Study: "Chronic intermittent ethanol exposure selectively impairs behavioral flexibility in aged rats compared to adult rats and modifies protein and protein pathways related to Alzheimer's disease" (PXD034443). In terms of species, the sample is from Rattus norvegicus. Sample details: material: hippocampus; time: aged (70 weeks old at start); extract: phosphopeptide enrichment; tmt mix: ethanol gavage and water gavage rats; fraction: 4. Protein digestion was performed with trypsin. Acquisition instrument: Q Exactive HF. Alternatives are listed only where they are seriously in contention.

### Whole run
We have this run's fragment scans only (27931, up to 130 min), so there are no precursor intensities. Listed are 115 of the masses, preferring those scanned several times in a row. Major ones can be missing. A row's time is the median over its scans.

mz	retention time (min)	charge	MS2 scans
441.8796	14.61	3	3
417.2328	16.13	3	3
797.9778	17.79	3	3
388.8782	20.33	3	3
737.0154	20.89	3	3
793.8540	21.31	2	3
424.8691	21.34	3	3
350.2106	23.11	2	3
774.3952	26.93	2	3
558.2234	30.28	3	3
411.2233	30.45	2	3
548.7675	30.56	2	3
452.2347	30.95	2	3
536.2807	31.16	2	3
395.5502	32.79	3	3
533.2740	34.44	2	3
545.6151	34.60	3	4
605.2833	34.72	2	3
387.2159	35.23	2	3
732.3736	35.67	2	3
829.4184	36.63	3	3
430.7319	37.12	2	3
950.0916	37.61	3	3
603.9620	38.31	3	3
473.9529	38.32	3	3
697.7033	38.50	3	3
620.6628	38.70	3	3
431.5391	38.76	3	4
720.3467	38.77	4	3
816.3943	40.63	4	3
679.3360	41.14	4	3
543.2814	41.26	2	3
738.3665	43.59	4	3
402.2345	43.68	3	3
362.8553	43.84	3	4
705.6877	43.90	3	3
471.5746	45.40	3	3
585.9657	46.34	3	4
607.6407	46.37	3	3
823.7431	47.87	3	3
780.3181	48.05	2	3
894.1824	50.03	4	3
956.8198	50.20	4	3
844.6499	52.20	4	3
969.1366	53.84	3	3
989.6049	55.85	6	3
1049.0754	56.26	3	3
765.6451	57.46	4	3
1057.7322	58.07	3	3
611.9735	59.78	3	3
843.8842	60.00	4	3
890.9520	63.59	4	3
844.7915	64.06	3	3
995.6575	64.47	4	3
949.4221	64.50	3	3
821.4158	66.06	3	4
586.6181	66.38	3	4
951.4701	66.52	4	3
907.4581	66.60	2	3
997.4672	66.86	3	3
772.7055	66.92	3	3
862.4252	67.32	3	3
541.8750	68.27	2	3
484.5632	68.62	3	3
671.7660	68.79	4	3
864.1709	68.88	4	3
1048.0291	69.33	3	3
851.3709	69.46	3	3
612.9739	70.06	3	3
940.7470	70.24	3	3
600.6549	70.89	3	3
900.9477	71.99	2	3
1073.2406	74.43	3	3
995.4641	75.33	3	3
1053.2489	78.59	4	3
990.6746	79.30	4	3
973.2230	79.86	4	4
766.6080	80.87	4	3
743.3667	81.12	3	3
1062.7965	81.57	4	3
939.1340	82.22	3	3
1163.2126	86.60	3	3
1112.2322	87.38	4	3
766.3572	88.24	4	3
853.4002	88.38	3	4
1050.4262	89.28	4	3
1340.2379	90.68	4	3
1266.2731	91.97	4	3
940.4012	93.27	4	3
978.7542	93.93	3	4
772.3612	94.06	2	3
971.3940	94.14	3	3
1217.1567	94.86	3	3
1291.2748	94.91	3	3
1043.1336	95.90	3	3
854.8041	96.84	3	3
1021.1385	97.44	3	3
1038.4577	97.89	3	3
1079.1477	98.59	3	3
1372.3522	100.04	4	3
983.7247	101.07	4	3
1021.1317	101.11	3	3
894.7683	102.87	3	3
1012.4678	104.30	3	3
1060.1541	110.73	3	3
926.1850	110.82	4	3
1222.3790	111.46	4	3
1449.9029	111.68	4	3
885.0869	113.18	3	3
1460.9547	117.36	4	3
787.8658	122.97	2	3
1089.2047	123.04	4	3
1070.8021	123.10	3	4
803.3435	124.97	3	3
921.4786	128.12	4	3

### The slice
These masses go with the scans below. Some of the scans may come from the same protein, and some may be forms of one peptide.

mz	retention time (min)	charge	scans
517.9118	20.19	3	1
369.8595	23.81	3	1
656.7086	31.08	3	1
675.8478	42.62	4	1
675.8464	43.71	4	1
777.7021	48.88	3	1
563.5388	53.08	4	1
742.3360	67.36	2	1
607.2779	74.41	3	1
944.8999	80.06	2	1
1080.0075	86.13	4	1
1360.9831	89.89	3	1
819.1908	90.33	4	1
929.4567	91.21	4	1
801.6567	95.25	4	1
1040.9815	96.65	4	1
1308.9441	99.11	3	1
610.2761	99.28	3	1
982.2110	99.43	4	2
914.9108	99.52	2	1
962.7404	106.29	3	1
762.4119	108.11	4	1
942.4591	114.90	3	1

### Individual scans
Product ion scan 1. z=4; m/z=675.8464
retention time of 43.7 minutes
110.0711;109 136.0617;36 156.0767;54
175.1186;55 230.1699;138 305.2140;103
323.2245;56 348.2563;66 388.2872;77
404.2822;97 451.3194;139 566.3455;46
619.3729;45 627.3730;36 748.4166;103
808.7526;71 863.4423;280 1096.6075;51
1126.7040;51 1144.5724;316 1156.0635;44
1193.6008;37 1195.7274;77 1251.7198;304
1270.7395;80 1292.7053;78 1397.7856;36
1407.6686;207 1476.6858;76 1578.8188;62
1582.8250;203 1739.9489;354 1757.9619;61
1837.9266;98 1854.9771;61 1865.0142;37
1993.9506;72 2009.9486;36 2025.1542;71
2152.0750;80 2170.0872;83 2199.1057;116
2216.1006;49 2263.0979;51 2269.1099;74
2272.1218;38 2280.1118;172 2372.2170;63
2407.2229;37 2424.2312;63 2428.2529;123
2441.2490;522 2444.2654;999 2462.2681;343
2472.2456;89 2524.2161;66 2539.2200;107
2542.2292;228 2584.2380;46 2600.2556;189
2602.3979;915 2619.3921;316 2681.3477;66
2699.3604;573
Marked peaks:
- tag ion, 305.2140
- b1, 404.2822
- y1, 451.3194
- y2, 566.3455
- b4, 619.3729
- b5, 748.4166
- b6, 863.4423
- y4, 1126.7040
- y5-H3PO4, 1195.7274
- y7-H3PO4, 1397.7856
- b11, 1407.6686
- b12-H3PO4, 1476.6858
- y10-H3PO4, 1739.9489
- y10, 1837.9266
- y11-H3PO4, 1854.9771
- b15-H3PO4, 2152.0750
- y15-H3PO4, 2199.1057
Peptide call: [TMTpro]-VSGAEDGERSDS[Phospho]K[TMTpro]QDK[TMTpro]
Match probability: 95%
Next best: -
Protein: Somatostatin receptor type 2 (Sstr2, P30680)

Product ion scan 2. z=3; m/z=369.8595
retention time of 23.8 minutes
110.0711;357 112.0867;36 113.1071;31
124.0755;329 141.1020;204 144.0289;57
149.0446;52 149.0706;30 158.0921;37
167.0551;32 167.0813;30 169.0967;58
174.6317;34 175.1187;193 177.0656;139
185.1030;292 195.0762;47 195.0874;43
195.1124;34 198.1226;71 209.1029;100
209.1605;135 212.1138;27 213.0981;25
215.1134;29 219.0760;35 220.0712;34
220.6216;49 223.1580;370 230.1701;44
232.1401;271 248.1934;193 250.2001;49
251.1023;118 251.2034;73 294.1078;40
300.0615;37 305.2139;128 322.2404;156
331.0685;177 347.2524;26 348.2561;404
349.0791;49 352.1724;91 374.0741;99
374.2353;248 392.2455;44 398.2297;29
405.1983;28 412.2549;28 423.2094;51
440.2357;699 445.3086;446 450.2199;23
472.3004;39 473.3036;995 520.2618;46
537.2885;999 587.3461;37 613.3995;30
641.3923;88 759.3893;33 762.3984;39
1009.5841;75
Marked peaks:
- H immonium, 110.0711
- R-NH3 immonium, 112.0867
- PA-CO internal, 141.1020
- y1-NH3, 158.0921
- PA internal, 169.0967
- y1, 175.1187
- y3^2, 185.1030
- HG internal, 195.0874
- AH internal, 209.1029
- y2-NH3, 215.1134
- y4^2, 220.6216
- y2, 232.1401
- tag ion, 305.2139
- y3-NH3, 352.1724
- y4-NH3, 423.2094
- y4, 440.2357
- b2-H3PO4, 473.3036
- y5-NH3, 520.2618
- y5, 537.2885
- b4-H3PO4, 641.3923
Peptide call: [TMTpro]-S[Phospho]VPAHGR
Match probability: 99%
Next best: -
Protein: Leucine-rich repeat-containing protein 7 (Lrrc7, P70587)

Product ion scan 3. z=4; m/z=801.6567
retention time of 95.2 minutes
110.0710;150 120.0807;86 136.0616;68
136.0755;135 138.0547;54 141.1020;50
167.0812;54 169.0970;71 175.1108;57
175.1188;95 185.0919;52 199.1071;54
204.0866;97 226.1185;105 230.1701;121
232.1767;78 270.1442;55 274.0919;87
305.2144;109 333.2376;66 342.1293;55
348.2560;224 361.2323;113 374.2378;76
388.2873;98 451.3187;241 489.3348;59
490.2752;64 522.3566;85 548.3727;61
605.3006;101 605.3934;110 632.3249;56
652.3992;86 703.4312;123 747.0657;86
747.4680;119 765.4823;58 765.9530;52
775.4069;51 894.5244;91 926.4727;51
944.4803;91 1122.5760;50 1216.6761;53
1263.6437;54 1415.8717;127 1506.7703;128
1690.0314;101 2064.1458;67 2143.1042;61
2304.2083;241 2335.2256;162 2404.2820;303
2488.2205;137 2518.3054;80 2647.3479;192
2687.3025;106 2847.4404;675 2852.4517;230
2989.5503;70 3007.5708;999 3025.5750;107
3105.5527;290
Marked peaks: none
Peptide call: unassigned

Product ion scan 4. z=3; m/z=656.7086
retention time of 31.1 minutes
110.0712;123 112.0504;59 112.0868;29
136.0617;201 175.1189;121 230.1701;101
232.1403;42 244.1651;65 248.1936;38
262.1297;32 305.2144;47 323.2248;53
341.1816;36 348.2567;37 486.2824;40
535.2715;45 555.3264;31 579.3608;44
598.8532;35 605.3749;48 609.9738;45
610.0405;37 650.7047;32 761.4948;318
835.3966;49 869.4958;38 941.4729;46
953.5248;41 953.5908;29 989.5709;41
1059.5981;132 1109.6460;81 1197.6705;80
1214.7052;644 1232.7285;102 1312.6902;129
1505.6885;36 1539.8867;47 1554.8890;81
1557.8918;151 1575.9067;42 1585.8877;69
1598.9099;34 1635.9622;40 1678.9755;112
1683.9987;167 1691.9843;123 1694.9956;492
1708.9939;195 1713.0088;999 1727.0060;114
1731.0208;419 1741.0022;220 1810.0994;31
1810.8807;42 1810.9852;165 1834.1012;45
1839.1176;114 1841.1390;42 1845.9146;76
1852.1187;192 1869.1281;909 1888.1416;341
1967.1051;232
Marked peaks:
- R-NH3 immonium, 112.0868
- y1, 175.1189
- y2, 232.1403
- tag ion, 305.2144
- b5-H3PO4^2, 555.3264
- precursor-H2O^3, 650.7047
- y4, 761.4948
- b3, 953.5908
- b5-H3PO4, 1109.6460
Peptide call: [TMTpro]-SK[TMTpro]ESS[Phospho]PK[TMTpro]GR
Match probability: 70%
Next best: [TMTpro]-SK[TMTpro]ES[Phospho]SPK[TMTpro]GR (15%)
These differ only in where the modification sits.
Protein: Methyl-CpG-binding protein 2 (Mecp2, Q00566)

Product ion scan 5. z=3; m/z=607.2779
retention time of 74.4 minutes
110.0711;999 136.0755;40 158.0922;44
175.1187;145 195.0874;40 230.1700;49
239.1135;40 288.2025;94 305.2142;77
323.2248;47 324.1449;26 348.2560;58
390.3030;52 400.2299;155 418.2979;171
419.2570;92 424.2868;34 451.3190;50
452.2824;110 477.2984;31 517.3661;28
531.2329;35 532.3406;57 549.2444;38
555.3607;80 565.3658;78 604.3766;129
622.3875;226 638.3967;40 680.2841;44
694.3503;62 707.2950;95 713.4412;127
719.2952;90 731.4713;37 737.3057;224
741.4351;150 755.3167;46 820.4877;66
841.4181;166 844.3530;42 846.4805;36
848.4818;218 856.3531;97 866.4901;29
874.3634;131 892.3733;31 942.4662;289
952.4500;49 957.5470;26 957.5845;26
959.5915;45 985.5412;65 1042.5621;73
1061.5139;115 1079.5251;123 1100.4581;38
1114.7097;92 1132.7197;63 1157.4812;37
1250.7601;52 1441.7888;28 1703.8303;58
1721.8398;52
Marked peaks:
- H immonium, 110.0711
- y1-NH3, 158.0922
- y1, 175.1187
- HG internal, 195.0874
- tag ion, 305.2142
- a1, 424.2868
- b1, 452.2824
- y5-H3PO4, 549.2444
- b2, 565.3658
- b3-H2O, 604.3766
- b3, 622.3875
- y6-H3PO4, 680.2841
- y7-H3PO4, 737.3057
- a5, 820.4877
- b5, 848.4818
- y8-H3PO4, 874.3634
- a6, 957.5470
- b6, 985.5412
- b7, 1042.5621
- y10-H3PO4, 1100.4581
- y11-H3PO4, 1157.4812
Peptide call: [TMTpro]-FLGPEHGMSSMS[Phospho]R
Match probability: 40%
Next best: [TMTpro]-FLGPEHGMSS[Phospho]MSR (30%); [TMTpro]-FLGPEHGMS[Phospho]SMSR (25%)
These differ only in where the modification sits.
Protein: Leucine-rich repeat-containing protein 7 (Lrrc7, P70587)

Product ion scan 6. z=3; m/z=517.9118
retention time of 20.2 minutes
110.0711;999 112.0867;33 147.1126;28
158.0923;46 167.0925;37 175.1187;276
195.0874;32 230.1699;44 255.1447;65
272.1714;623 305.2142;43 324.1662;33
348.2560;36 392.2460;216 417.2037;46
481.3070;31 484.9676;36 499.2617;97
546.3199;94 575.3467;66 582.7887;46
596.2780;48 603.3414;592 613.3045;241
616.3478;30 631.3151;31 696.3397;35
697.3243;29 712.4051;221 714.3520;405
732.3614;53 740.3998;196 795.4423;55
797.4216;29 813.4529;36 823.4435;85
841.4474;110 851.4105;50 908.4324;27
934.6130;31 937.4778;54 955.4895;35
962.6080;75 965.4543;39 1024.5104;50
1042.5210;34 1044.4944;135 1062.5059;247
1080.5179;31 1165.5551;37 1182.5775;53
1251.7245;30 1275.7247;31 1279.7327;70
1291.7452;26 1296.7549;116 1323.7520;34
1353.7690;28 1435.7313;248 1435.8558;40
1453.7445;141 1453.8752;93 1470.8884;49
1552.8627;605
Marked peaks:
- H immonium, 110.0711
- R-NH3 immonium, 112.0867
- y1-NH3, 158.0923
- GH-CO internal, 167.0925
- y1, 175.1187
- GH internal, 195.0874
- y2-NH3, 255.1447
- y2, 272.1714
- tag ion, 305.2142
- b1, 392.2460
- y5-H3PO4, 499.2617
- b3, 546.3199
- a4, 575.3467
- b4, 603.3414
- y6-H3PO4, 613.3045
- a5, 712.4051
- y7-H3PO4, 714.3520
- b5, 740.3998
- a6, 813.4529
- b6-H2O, 823.4435
- b6, 841.4474
- y8-H3PO4, 851.4105
- y9-H3PO4, 908.4324
- b7-H2O, 937.4778
- b7, 955.4895
- y10-H3PO4, 965.4543
- b8-H2O, 1024.5104
- b8, 1042.5210
- y11-H3PO4, 1062.5059
- b10-H3PO4, 1182.5775
Peptide call: [TMTpro]-SPGGHTNSAS[Phospho]PR
Match probability: 98%
Next best: -
Protein: Tensin 2 (Tns2, A0A8I6AQ81)

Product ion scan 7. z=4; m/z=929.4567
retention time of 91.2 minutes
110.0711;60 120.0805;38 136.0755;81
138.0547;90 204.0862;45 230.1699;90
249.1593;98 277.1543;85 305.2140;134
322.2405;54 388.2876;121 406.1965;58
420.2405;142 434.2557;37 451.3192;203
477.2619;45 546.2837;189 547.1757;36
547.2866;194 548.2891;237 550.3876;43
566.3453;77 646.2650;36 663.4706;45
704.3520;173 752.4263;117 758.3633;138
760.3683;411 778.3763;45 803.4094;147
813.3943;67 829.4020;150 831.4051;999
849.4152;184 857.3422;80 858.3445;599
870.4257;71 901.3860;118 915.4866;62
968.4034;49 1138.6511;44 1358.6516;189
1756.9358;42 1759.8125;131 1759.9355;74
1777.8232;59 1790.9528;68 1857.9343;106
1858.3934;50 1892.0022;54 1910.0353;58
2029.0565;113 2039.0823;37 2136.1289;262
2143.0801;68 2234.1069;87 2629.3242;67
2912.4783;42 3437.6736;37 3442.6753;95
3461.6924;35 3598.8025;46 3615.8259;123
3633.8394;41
Marked peaks:
- H immonium, 110.0711
- Y immonium, 136.0755
- tag ion, 305.2140
- b1, 434.2557
- y1, 451.3192
- y2, 566.3453
- b4-H3PO4, 704.3520
- y3, 752.4263
- y4, 915.4866
- b6-H2O, 968.4034
- y7, 1358.6516
- y8, 1790.9528
- y9, 1892.0022
- y10, 2029.0565
Peptide call: [TMTpro]-ENSS[Phospho]PSVTSANLDHTK[TMTpro]PC[Carbamidomethyl]WYWDK[TMTpro]
Match probability: 75%
Next best: [TMTpro]-ENS[Phospho]SPSVTSANLDHTK[TMTpro]PC[Carbamidomethyl]WYWDK[TMTpro] (20%)
These differ only in where the modification sits.
Protein: Cyclin-K (Ccnk, A1L1L5)

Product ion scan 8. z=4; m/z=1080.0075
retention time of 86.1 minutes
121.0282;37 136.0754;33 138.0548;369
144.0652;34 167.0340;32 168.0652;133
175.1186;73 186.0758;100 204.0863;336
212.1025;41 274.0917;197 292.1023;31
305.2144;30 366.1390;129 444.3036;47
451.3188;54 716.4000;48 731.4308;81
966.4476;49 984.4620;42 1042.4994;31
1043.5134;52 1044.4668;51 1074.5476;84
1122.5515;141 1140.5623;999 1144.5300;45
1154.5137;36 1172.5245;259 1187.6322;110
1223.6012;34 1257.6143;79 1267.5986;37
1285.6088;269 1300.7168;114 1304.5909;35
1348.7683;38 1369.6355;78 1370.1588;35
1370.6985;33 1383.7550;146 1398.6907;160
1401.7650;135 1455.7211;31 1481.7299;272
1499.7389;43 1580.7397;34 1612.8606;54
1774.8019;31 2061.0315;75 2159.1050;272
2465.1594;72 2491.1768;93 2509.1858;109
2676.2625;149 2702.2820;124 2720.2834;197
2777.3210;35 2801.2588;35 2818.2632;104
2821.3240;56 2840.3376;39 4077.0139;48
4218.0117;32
Marked peaks:
- Y immonium, 136.0754
- y1, 175.1186
- PN internal, 212.1025
- tag ion, 305.2144
- y3, 444.3036
- b4-H3PO4, 716.4000
- y8, 1043.5134
- b6, 1044.4668
- b7-H3PO4, 1074.5476
- y9-H2O, 1122.5515
- y9, 1140.5623
- a7, 1144.5300
- b7-H2O, 1154.5137
- b7, 1172.5245
- b8-H3PO4, 1187.6322
- y10-H3PO4, 1223.6012
- a8, 1257.6143
- b8-H2O, 1267.5986
- b8, 1285.6088
- b9-H3PO4, 1300.7168
- a9, 1370.6985
- b9, 1398.6907
- b10-H3PO4, 1401.7650
- b10-H2O, 1481.7299
- b10, 1499.7389
- b12-H3PO4, 1612.8606
- y15, 1774.8019
- y24-H3PO4, 2509.1858
- y26-H3PO4, 2720.2834
- y26-NH3, 2801.2588
- y26, 2818.2632
- y27-H3PO4, 2821.3240
Peptide call: [TMTpro]-RGS[Phospho]ETEQLLTPNPGYGTQAGTSPAPTT[Phospho]PPEEEDLRR
Match probability: 65%
Next best: [TMTpro]-RGSET[Phospho]EQLLTPNPGYGTQAGTSPAPTT[Phospho]PPEEEDLRR (10%); [TMTpro]-RGS[Phospho]ETEQLLTPNPGYGTQAGTS[Phospho]PAPTTPPEEEDLRR (5%)
These differ only in where the modification sits.
Protein: Mucolipin TRP cation channel 1 (Mcoln1, D3ZRF9)

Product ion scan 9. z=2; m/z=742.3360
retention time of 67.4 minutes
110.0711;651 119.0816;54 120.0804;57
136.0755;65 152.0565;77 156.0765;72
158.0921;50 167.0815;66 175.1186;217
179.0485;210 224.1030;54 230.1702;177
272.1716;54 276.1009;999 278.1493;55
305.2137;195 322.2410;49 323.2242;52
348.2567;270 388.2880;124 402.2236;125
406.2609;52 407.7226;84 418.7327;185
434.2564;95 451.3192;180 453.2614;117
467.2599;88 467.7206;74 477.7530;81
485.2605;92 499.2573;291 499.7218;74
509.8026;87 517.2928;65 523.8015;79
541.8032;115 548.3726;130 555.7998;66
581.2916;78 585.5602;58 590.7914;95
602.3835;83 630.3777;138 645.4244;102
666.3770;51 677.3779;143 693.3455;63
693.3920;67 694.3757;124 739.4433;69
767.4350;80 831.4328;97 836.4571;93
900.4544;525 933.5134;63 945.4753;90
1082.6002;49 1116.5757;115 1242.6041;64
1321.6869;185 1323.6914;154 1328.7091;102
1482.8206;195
Marked peaks: none
Peptide call: no confident match

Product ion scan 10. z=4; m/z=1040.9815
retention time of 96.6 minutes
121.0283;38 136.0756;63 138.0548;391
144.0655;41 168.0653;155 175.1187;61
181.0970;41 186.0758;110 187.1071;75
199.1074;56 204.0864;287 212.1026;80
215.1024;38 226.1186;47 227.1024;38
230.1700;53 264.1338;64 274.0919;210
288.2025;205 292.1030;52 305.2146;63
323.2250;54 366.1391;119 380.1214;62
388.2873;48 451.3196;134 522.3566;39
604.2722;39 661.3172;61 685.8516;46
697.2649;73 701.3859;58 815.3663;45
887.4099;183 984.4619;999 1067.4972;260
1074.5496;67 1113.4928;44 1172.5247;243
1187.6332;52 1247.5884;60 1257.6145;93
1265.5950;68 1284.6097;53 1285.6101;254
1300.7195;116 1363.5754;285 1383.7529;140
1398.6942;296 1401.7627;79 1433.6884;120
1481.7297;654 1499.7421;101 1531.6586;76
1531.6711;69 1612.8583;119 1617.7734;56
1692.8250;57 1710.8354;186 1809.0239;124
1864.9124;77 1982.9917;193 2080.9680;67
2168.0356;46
Marked peaks:
- Y immonium, 136.0756
- y1, 175.1187
- TP-H2O internal, 181.0970
- TP internal, 199.1074
- PN internal, 212.1026
- PE internal, 227.1024
- y2, 288.2025
- tag ion, 305.2146
- PTT[Phospho] internal, 380.1214
- PGYGTQ internal, 604.2722
- y5, 661.3172
- PPEEED internal, 697.2649
- b10-H3PO4^2, 701.3859
- y7, 887.4099
- y8, 984.4619
- y9-H3PO4, 1067.4972
- b7-H3PO4, 1074.5496
- b7, 1172.5247
- b8-H3PO4, 1187.6332
- a8, 1257.6145
- y11-H3PO4, 1265.5950
- b8, 1285.6101
- b9-H3PO4, 1300.7195
- y11, 1363.5754
- b9, 1398.6942
- b10-H3PO4, 1401.7627
- y13-H3PO4, 1433.6884
- b10-H2O, 1481.7297
- b10, 1499.7421
- y13, 1531.6711
- b12-H3PO4, 1612.8583
- b12-H2O, 1692.8250
- b12, 1710.8354
- b14, 1864.9124
- b17-H2O, 2168.0356
Peptide call: [TMTpro]-RGS[Phospho]ETEQLLTPNPGYGTQAGTSPAPTT[Phospho]PPEEEDLR
Match probability: 45%
Next best: [TMTpro]-RGSET[Phospho]EQLLTPNPGYGTQAGTSPAPTT[Phospho]PPEEEDLR (40%)
These differ only in where the modification sits.
Protein: Mucolipin TRP cation channel 1 (Mcoln1, D3ZRF9)

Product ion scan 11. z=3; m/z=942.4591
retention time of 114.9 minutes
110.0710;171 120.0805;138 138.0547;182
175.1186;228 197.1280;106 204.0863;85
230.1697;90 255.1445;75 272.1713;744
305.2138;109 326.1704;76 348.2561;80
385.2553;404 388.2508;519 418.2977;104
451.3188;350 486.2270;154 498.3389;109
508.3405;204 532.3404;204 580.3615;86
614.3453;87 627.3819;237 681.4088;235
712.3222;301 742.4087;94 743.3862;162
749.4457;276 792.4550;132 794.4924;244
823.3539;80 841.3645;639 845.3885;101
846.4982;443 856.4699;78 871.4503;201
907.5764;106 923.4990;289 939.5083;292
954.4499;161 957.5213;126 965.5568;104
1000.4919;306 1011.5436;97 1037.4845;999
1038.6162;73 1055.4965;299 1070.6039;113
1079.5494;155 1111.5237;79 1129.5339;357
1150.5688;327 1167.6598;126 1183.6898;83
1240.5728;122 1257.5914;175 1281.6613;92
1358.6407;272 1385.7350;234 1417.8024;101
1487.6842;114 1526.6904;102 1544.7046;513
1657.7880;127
Marked peaks:
- y1, 175.1186
- y2-NH3, 255.1445
- y2, 272.1713
- tag ion, 305.2138
- y3, 385.2553
- b1, 486.2270
- y4, 498.3389
- b3-H3PO4, 614.3453
- y5, 627.3819
- b3, 712.3222
- y6, 742.4087
- b4-H3PO4, 743.3862
- b4-H2O, 823.3539
- b4, 841.3645
- b5-H3PO4, 856.4699
- y7, 871.4503
- b5, 954.4499
- b6-H3PO4, 957.5213
- y8, 1000.4919
- b6-H2O, 1037.4845
- b6, 1055.4965
- b7-H3PO4, 1070.6039
- y9-H2O, 1111.5237
- y9, 1129.5339
- b7-H2O, 1150.5688
- b8-H3PO4, 1183.6898
- y10-NH3, 1240.5728
- y10, 1257.5914
- b8, 1281.6613
- y11, 1358.6407
- y12, 1487.6842
- y13-H2O, 1526.6904
- y13, 1544.7046
- y14, 1657.7880
Peptide call: [TMTpro]-T[Phospho]PEELTILGETQEEEDEILPR
Match probability: 99%
Next best: -
Protein: Chloride channel protein (Clcn6, A6IU39)

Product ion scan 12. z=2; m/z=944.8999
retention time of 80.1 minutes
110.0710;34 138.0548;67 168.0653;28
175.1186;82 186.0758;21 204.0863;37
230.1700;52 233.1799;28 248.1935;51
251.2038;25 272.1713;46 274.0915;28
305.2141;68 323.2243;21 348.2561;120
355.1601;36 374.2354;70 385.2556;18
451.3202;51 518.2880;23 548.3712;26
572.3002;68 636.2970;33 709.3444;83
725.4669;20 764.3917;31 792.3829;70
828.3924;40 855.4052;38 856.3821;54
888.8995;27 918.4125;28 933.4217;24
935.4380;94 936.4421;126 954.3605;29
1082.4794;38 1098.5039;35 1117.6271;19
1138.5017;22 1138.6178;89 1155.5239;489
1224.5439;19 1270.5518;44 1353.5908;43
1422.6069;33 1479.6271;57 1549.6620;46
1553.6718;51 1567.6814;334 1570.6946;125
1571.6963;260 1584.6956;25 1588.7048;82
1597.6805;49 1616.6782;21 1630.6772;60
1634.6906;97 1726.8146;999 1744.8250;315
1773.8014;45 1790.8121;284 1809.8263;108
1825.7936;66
Marked peaks:
- y1, 175.1186
- tag ion, 305.2141
- b3-H3PO4, 636.2970
- y5, 709.3444
- b5-H3PO4, 856.3821
- y7-NH3, 918.4125
- y7, 935.4380
- b5, 954.3605
- b7-H3PO4, 1082.4794
- y8, 1098.5039
- y9-NH3, 1138.5017
- y9, 1155.5239
- y10, 1270.5518
- y11-CH4SO, 1353.5908
Peptide call: [TMTpro]-S[Phospho]M[Oxidation]DGYPEQFC[Carbamidomethyl]VR
Match probability: 99%
Next best: -
Protein: Leucine-rich repeat-containing protein 7 (Lrrc7, P70587)

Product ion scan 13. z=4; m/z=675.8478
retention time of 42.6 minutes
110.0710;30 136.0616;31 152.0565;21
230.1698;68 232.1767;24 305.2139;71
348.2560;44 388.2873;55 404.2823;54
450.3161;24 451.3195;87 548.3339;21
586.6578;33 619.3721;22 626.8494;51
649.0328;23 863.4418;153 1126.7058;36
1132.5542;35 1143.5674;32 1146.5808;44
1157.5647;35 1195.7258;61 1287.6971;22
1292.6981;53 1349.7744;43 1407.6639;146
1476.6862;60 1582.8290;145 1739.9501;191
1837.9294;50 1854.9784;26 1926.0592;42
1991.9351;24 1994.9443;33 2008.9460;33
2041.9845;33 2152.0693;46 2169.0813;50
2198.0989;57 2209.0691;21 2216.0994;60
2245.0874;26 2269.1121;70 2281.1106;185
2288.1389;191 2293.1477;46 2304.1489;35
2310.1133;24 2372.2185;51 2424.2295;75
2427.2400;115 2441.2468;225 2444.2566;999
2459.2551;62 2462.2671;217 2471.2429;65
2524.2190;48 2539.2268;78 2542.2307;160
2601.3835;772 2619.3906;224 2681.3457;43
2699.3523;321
Same precursor as scan 1. The peaks in common include that scan's b1, b4, b6, b11, y1, y4 and y10.
Marked peaks:
- tag ion, 305.2139
- b1, 404.2823
- y1, 451.3195
- b3, 548.3339
- b4, 619.3721
- b6, 863.4418
- y4, 1126.7058
- y5-H3PO4, 1195.7258
- b11, 1407.6639
- b12-H3PO4, 1476.6862
- y10-H3PO4, 1739.9501
- y10, 1837.9294
- y11-H3PO4, 1854.9784
- b15-H3PO4, 2152.0693
Peptide call: [TMTpro]-VSGAEDGERSDS[Phospho]K[TMTpro]QDK[TMTpro]
Match probability: 95%
Next best: [TMTpro]-VSGAEDGERS[Phospho]DSK[TMTpro]QDK[TMTpro] (5%)
These differ only in where the modification sits.
Protein: Somatostatin receptor type 2 (Sstr2, P30680)

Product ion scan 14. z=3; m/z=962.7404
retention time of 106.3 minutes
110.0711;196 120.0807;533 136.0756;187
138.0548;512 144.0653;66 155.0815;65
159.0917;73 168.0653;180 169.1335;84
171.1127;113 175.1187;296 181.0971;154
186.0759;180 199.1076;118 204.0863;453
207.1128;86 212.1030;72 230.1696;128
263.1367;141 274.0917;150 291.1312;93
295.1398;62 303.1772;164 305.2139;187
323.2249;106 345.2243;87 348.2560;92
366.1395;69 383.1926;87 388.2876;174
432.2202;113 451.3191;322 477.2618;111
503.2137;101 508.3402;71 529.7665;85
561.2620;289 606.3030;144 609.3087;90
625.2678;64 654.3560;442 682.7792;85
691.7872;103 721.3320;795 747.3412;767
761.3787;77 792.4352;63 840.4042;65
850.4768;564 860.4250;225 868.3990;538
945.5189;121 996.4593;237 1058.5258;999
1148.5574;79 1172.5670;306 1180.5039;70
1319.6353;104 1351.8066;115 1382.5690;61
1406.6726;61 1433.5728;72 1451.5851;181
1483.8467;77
Marked peaks:
- F immonium, 120.0807
- W immonium, 159.0917
- PT-CO internal, 171.1127
- y1, 175.1187
- PT-H2O internal, 181.0971
- PT internal, 199.1076
- NP internal, 212.1030
- y2, 303.1772
- tag ion, 305.2139
- y3, 432.2202
- b2, 477.2618
- y8^2, 529.7665
- y4, 561.2620
- b3, 606.3030
- b4, 721.3320
- y5, 747.3412
- a5, 840.4042
- y6, 860.4250
- b5, 868.3990
- b6, 996.4593
- y8, 1058.5258
- y9, 1172.5670
- b8-H3PO4, 1180.5039
- y10, 1319.6353
- b10-H3PO4, 1382.5690
- y11, 1406.6726
Peptide call: [TMTpro]-GDEDFQS[Phospho]DSDSFNPTLWEEQR
Match probability: 70%
Next best: [TMTpro]-GDEDFQSDS[Phospho]DSFNPTLWEEQR (30%)
These differ only in where the modification sits.
Protein: Leucine-rich repeat-containing protein 7 (Lrrc7, P70587)

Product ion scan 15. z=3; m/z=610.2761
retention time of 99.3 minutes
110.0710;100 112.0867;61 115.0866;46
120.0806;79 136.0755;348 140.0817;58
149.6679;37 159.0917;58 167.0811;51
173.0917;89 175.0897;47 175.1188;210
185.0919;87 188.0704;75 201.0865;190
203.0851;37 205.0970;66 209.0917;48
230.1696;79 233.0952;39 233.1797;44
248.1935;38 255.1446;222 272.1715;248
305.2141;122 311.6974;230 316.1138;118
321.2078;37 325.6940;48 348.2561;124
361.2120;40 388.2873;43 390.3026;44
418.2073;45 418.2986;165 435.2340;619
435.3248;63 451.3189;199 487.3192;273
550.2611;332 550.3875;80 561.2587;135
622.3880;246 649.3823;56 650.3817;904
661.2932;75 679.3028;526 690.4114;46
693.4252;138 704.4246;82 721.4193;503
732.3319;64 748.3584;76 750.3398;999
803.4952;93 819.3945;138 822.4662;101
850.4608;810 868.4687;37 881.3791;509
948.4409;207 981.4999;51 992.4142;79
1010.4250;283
Marked peaks:
- R-NH3 immonium, 112.0867
- Y immonium, 136.0755
- AE-CO internal, 173.0917
- MA-CO internal, 175.0897
- y1, 175.1188
- AE internal, 201.0865
- MA internal, 203.0851
- y2-NH3, 255.1446
- y2, 272.1715
- tag ion, 305.2141
- AED internal, 316.1138
- a1, 390.3026
- y3-NH3, 418.2073
- b1, 418.2986
- y3, 435.2340
- b2-H3PO4, 487.3192
- y4, 550.2611
- b3-H3PO4, 650.3817
- y5-H2O, 661.2932
- y5, 679.3028
- b4-H3PO4, 721.4193
- y6-H2O, 732.3319
- b3, 748.3584
- y6, 750.3398
- b4, 819.3945
- b5-H3PO4, 850.4608
- y7, 881.3791
- b5, 948.4409
- b6-H3PO4, 981.4999
- y8-H2O, 992.4142
- y8, 1010.4250
Peptide call: [TMTpro]-LS[Phospho]YAEMAEDYPR
Match probability: 99%
Next best: -
Protein: Chloride channel protein (Clcn6, A6IU39)

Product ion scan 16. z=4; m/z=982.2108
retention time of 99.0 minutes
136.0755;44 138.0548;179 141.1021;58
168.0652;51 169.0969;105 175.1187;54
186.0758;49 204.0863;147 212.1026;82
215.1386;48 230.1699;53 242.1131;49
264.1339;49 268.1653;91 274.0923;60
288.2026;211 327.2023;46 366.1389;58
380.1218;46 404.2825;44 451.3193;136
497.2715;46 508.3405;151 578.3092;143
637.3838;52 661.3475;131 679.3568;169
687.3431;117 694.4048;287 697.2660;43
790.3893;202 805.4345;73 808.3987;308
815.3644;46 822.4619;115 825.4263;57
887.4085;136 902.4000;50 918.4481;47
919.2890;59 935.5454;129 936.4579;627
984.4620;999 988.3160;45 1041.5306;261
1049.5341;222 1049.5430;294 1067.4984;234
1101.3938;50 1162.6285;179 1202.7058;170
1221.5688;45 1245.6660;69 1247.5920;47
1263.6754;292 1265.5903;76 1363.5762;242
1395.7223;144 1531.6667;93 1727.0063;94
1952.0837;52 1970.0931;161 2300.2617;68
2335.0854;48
Marked peaks:
- Y immonium, 136.0755
- PA-CO internal, 141.1021
- PA internal, 169.0969
- y1, 175.1187
- PN internal, 212.1026
- LT internal, 215.1386
- y2, 288.2026
- PTT[Phospho] internal, 380.1218
- b3, 578.3092
- b4-H2O, 661.3475
- b4, 679.3568
- PPEEED internal, 697.2660
- b5-H2O, 790.3893
- b5, 808.3987
- y7, 887.4085
- b6-H2O, 918.4481
- b6, 936.4579
- y8, 984.4620
- b7, 1049.5430
- y9-H3PO4, 1067.4984
- b8, 1162.6285
- b9-H2O, 1245.6660
- b9, 1263.6754
- y11-H3PO4, 1265.5903
- y11, 1363.5762
- y13, 1531.6667
Peptide call: [TMTpro]-GSETEQLLTPNPGYGTQAGTSPAPTT[Phospho]PPEEEDLR with an M+1 precursor
Match probability: 90%
Next best: -
Protein: Mucolipin TRP cation channel 1 (Mcoln1, D3ZRF9)

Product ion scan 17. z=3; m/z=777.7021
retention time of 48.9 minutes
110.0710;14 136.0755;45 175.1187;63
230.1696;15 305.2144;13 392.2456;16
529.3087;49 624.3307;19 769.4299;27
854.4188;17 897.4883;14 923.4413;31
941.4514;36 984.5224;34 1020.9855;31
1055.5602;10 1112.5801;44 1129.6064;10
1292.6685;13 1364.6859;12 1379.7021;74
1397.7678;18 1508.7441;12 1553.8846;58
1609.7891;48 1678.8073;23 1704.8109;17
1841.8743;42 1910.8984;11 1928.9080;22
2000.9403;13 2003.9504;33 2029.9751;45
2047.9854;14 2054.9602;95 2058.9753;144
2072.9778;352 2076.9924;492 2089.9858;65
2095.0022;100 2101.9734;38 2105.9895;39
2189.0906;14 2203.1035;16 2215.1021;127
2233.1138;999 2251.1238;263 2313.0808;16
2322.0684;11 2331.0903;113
Marked peaks:
- Y immonium, 136.0755
- y1, 175.1187
- tag ion, 305.2144
- b1, 392.2456
- y5, 529.3087
- b3-H3PO4, 624.3307
- y7-NH3, 769.4299
- b5-H3PO4, 854.4188
- y8-NH3, 897.4883
- b6-H3PO4, 941.4514
- y9-NH3, 984.5224
- y10-NH3, 1055.5602
- y11-NH3, 1112.5801
- y11, 1129.6064
- y12, 1292.6685
- y13, 1379.7021
- y14, 1508.7441
- y15, 1609.7891
- y16-H3PO4, 1678.8073
- b13-H3PO4, 1704.8109
- y17-H3PO4, 1841.8743
- precursor, 2331.0903
Peptide call: [TMTpro]-SYS[Phospho]TESYGASQTRPVSAR
Match probability: 90%
Next best: [TMTpro]-SYST[Phospho]ESYGASQTRPVSAR (5%)
These differ only in where the modification sits.
Protein: Leucine-rich repeat-containing protein 7 (Lrrc7, P70587)

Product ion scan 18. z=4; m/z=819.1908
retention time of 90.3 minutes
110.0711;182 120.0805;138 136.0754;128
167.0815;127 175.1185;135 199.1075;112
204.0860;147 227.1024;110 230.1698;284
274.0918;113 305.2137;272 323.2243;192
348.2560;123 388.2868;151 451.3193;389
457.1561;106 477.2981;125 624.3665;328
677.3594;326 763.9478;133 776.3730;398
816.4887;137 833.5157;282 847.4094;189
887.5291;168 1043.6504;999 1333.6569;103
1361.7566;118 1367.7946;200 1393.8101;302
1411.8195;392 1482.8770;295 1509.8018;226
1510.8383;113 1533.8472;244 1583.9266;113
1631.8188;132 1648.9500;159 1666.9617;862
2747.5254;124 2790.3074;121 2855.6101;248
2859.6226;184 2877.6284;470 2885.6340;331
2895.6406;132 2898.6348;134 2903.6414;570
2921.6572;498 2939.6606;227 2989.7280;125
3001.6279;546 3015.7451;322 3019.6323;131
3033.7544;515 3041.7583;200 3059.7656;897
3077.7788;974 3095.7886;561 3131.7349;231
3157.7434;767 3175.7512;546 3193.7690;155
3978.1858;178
Marked peaks:
- F immonium, 120.0805
- tag ion, 305.2137
- y1, 451.3193
- b2, 477.2981
- b3, 624.3665
- y4-NH3, 816.4887
- y4, 833.5157
- y6, 1043.6504
- y10-H3PO4, 1411.8195
- b8, 1482.8770
- y10, 1509.8018
- b9, 1583.9266
- b10-H3PO4, 1666.9617
Peptide call: [TMTpro]-TAFPSK[TMTpro]LETT[Phospho]PTTS[Phospho]PLPERK[TMTpro]
Match probability: 65%
Next best: [TMTpro]-TAFPSK[TMTpro]LETT[Phospho]PTT[Phospho]SPLPERK[TMTpro] (10%); [TMTpro]-TAFPSK[TMTpro]LETT[Phospho]PT[Phospho]TSPLPERK[TMTpro] (10%)
These differ only in where the modification sits.
Protein: Leucine-rich repeat-containing protein 7 (Lrrc7, P70587)

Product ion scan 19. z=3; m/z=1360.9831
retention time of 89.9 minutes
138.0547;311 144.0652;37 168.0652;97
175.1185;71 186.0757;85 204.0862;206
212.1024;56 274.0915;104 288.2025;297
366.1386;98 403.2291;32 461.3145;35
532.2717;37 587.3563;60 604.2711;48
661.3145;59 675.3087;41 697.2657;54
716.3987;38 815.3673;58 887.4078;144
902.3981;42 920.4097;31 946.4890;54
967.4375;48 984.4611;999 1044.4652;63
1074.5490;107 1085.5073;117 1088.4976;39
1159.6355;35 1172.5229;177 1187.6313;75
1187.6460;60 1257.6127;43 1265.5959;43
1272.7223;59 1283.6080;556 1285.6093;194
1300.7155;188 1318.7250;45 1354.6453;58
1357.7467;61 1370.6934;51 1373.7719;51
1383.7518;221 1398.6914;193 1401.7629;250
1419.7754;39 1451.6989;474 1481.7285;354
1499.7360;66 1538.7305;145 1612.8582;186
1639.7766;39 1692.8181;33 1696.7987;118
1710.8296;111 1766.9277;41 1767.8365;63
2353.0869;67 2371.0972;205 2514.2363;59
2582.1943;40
Marked peaks:
- y1, 175.1185
- PN internal, 212.1024
- y2, 288.2025
- y3, 403.2291
- b1, 461.3145
- y4, 532.2717
- b3-H3PO4, 587.3563
- PGYGTQ internal, 604.2711
- y5, 661.3145
- PPEEED internal, 697.2657
- b4-H3PO4, 716.3987
- y7, 887.4078
- b6-H3PO4, 946.4890
- y8-NH3, 967.4375
- y8, 984.4611
- b6, 1044.4652
- b7-H3PO4, 1074.5490
- y9, 1085.5073
- b7, 1172.5229
- b8-H3PO4, 1187.6313
- a8, 1257.6127
- y11-H2O, 1265.5959
- y11, 1283.6080
- b8, 1285.6093
- b9-H3PO4, 1300.7155
- y12, 1354.6453
- a9, 1370.6934
- b9, 1398.6914
- b10-H3PO4, 1401.7629
- y13, 1451.6989
- b10-H2O, 1481.7285
- b10, 1499.7360
- y14, 1538.7305
- b12-H3PO4, 1612.8582
- y15, 1639.7766
- b12-H2O, 1692.8181
- y16, 1696.7987
- b12, 1710.8296
- b14-H3PO4, 1766.9277
- y17, 1767.8365
- y23-H2O, 2353.0869
- y23, 2371.0972
- y25, 2582.1943
Peptide call: [TMTpro]-RGS[Phospho]ETEQLLTPNPGYGTQAGTSPAPTTPPEEEDLR
Match probability: 90%
Next best: [TMTpro]-RGSET[Phospho]EQLLTPNPGYGTQAGTSPAPTTPPEEEDLR (10%)
These differ only in where the modification sits.
Protein: Mucolipin TRP cation channel 1 (Mcoln1, D3ZRF9)

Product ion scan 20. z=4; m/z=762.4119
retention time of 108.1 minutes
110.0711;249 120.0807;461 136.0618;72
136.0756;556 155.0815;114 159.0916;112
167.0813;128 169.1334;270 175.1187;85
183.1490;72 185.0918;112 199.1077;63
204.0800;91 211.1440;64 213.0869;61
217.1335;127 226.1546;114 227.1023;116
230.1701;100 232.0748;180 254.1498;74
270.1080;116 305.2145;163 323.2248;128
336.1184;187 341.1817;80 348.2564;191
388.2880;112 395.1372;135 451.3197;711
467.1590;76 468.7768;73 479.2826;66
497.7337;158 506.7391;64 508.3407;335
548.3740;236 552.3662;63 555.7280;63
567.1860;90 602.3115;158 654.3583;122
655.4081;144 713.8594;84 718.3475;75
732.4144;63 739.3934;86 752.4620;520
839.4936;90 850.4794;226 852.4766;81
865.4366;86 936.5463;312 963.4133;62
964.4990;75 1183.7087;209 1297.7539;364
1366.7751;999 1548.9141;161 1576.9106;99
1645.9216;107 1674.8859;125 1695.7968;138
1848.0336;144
Marked peaks:
- F immonium, 120.0807
- PG internal, 155.0815
- SP-H2O internal, 167.0813
- PL-CO internal, 183.1490
- SP internal, 185.0918
- PL internal, 211.1440
- tag ion, 305.2145
- y1, 451.3197
- y6^2, 468.7768
- y2, 508.3407
- y3, 655.4081
- b12-H3PO4^2, 732.4144
- y4, 752.4620
- y5, 839.4936
- y6, 936.5463
- b9, 1183.7087
- b10, 1297.7539
- b11-H3PO4, 1366.7751
- b13-H3PO4, 1576.9106
- b13, 1674.8859
Peptide call: [TMTpro]-TRPGAVSPLNS[Phospho]PLSTTFPSPFGK[TMTpro]
Match probability: 95%
Next best: -
Protein: Triple functional domain protein (Trio, F1M0Z1)

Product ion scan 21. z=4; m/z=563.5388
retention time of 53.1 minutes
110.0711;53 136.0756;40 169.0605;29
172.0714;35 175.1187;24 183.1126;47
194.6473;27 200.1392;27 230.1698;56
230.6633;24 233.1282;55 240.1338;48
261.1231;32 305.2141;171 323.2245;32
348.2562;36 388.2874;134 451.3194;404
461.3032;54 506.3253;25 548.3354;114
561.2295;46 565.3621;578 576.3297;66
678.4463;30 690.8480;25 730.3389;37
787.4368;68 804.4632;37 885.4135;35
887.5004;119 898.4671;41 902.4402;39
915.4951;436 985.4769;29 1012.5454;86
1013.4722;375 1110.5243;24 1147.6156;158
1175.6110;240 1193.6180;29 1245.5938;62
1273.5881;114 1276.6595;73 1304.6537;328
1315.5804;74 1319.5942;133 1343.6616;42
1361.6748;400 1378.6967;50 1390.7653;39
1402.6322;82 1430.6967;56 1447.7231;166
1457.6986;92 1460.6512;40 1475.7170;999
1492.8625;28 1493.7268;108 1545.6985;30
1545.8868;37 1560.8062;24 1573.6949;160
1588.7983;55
Marked peaks:
- Y immonium, 136.0756
- GN internal, 172.0714
- PY-CO internal, 233.1282
- PY internal, 261.1231
- tag ion, 305.2141
- y1, 451.3194
- y2-NH3, 548.3354
- PYEGN internal, 561.2295
- y2, 565.3621
- y3, 678.4463
- b4-H3PO4, 787.4368
- b4, 885.4135
- b5-H3PO4, 915.4951
- a5, 985.4769
- b6-H3PO4, 1012.5454
- b5, 1013.4722
- b6, 1110.5243
- b7-H3PO4, 1175.6110
- a7, 1245.5938
- b7, 1273.5881
- b8-H3PO4, 1304.6537
- b9-H3PO4, 1361.6748
- b8, 1402.6322
- b10-H3PO4, 1475.7170
- a10, 1545.6985
- b10, 1573.6949
- b11-H3PO4, 1588.7983
Peptide call: [TMTpro]-S[Phospho]REQQPYEGNINK[TMTpro]
Match probability: 99%
Next best: -
Protein: Leucine-rich repeat-containing protein 7 (Lrrc7, P70587)

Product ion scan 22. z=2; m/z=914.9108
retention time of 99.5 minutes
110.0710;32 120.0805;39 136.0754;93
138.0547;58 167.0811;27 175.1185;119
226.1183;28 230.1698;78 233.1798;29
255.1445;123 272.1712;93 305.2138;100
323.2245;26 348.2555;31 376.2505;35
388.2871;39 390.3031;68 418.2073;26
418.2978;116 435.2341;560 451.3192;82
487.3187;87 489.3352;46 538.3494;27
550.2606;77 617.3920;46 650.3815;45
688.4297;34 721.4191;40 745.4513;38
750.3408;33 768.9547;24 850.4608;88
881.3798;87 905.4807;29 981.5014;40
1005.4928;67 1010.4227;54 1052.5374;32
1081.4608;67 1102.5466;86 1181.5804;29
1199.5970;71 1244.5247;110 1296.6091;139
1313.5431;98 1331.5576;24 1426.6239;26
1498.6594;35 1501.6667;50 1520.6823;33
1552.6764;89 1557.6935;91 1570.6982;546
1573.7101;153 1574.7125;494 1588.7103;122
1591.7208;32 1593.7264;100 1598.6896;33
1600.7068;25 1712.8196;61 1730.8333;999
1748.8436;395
Same neutral mass as scan 15, in a different charge state and at about the same time. Recurring here: scan 15's b1, y1, y2, y3, y4, y6, y7 and y8.
Marked peaks:
- Y immonium, 136.0754
- y1, 175.1185
- y2-NH3, 255.1445
- y2, 272.1712
- tag ion, 305.2138
- a1, 390.3031
- y3-NH3, 418.2073
- b1, 418.2978
- y3, 435.2341
- b2-H3PO4, 487.3187
- y4, 550.2606
- b3-H3PO4, 650.3815
- b4-H3PO4, 721.4191
- y6, 750.3408
- b5-H3PO4, 850.4608
- y7, 881.3798
- b6-H3PO4, 981.5014
- y8, 1010.4227
- b7-H3PO4, 1052.5374
- y9, 1081.4608
- b8-H3PO4, 1181.5804
- y10, 1244.5247
- b9-H3PO4, 1296.6091
- y11-H3PO4, 1313.5431
Peptide call: [TMTpro]-LS[Phospho]YAEMAEDYPR
Match probability: 99%
Next best: -
Protein: Chloride channel protein (Clcn6, A6IU39)

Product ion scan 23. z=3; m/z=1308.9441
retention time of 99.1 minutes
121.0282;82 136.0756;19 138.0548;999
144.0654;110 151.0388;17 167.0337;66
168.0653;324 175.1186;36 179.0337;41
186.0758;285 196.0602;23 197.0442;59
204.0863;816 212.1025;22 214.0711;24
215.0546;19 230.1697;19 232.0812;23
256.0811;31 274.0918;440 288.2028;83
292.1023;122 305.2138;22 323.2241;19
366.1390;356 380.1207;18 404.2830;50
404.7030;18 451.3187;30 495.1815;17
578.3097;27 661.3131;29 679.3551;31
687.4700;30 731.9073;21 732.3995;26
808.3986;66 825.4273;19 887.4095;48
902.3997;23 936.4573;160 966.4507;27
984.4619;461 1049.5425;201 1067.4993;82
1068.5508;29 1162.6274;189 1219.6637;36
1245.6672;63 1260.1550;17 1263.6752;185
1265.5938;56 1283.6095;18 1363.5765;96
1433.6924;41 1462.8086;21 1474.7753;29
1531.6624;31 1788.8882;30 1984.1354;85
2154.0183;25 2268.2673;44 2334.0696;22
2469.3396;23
Against scan 19, the neutral mass is about 156.12 Da lighter. The peaks in common include scan 19's y1, y2, y5, y7 and y8.
Marked peaks:
- Y immonium, 136.0756
- y1, 175.1186
- y2, 288.2028
- tag ion, 305.2138
- PTT[Phospho] internal, 380.1207
- b3, 578.3097
- y5, 661.3131
- b4, 679.3551
- b5, 808.3986
- y7, 887.4095
- b6, 936.4573
- y8-H2O, 966.4507
- y8, 984.4619
- b7, 1049.5425
- y9-H3PO4, 1067.4993
- b8, 1162.6274
- b9-H2O, 1245.6672
- b9, 1263.6752
- y11-H3PO4, 1265.5938
- y11, 1363.5765
- y13-H3PO4, 1433.6924
- b11, 1474.7753
- y13, 1531.6624
Peptide call: [TMTpro]-GSETEQLLTPNPGYGTQAGTSPAPTT[Phospho]PPEEEDLR
Match probability: 90%
Next best: -
Protein: Mucolipin TRP cation channel 1 (Mcoln1, D3ZRF9)

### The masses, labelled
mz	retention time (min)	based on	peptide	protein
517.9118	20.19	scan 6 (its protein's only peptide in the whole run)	[TMTpro]-SPGGHTNSAS[Phospho]PR	Tns2 (rests on one peptide)
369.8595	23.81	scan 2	[TMTpro]-S[Phospho]VPAHGR	Lrrc7
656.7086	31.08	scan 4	[TMTpro]-SK[TMTpro]ESS[Phospho]PK[TMTpro]GR (site uncertain)	Mecp2
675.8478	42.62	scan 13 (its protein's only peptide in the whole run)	[TMTpro]-VSGAEDGERSDS[Phospho]K[TMTpro]QDK[TMTpro] (site uncertain)	Sstr2 (rests on one peptide)
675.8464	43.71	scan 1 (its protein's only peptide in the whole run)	[TMTpro]-VSGAEDGERSDS[Phospho]K[TMTpro]QDK[TMTpro]	Sstr2 (rests on one peptide)
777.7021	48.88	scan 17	[TMTpro]-SYS[Phospho]TESYGASQTRPVSAR (site uncertain)	Lrrc7
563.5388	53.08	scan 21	[TMTpro]-S[Phospho]REQQPYEGNINK[TMTpro]	Lrrc7
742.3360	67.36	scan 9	unknown	-
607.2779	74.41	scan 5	[TMTpro]-FLGPEHGMSSMS[Phospho]R (site uncertain)	Lrrc7
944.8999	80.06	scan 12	[TMTpro]-S[Phospho]M[Oxidation]DGYPEQFC[Carbamidomethyl]VR	Lrrc7
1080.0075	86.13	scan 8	[TMTpro]-RGS[Phospho]ETEQLLTPNPGYGTQAGTSPAPTT[Phospho]PPEEEDLRR (site uncertain)	Mcoln1
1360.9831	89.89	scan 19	[TMTpro]-RGS[Phospho]ETEQLLTPNPGYGTQAGTSPAPTTPPEEEDLR (site uncertain)	Mcoln1
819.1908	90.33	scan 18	[TMTpro]-TAFPSK[TMTpro]LETT[Phospho]PTTS[Phospho]PLPERK[TMTpro] (site uncertain)	Lrrc7
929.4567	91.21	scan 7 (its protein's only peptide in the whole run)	[TMTpro]-ENSS[Phospho]PSVTSANLDHTK[TMTpro]PC[Carbamidomethyl]WYWDK[TMTpro] (site uncertain)	Ccnk (rests on one peptide)
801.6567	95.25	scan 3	unknown	-
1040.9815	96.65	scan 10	[TMTpro]-RGS[Phospho]ETEQLLTPNPGYGTQAGTSPAPTT[Phospho]PPEEEDLR (site uncertain)	Mcoln1
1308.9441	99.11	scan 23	[TMTpro]-GSETEQLLTPNPGYGTQAGTSPAPTT[Phospho]PPEEEDLR	Mcoln1
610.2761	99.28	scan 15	[TMTpro]-LS[Phospho]YAEMAEDYPR	Clcn6
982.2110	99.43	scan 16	[TMTpro]-GSETEQLLTPNPGYGTQAGTSPAPTT[Phospho]PPEEEDLR with an M+1 precursor	Mcoln1
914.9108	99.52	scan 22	[TMTpro]-LS[Phospho]YAEMAEDYPR	Clcn6
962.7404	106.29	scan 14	[TMTpro]-GDEDFQS[Phospho]DSDSFNPTLWEEQR (site uncertain)	Lrrc7
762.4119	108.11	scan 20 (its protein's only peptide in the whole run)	[TMTpro]-TRPGAVSPLNS[Phospho]PLSTTFPSPFGK[TMTpro]	Trio (rests on one peptide)
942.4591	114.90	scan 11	[TMTpro]-T[Phospho]PEELTILGETQEEEDEILPR	Clcn6

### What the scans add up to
- Scans 2, 5, 12, 14, 17, 18 and 21: 7 peptides of Leucine-rich repeat-containing protein 7 (Lrrc7, P70587). These scans cover residues 433-453, 801-807, 856-875, 984-996, 1204-1221, 1343-1355 and 1392-1403 of its 1490 residues.
- Scans 8, 10, 16, 19 and 23: 3 peptides of Mucolipin TRP cation channel 1 (Mcoln1, D3ZRF9). These scans cover residues 8-43 of its 605 residues.
- Scans 11, 15 and 22: 2 peptides of Chloride channel protein (Clcn6, A6IU39). These scans cover residues 25-45 and 773-784 of its 870 residues.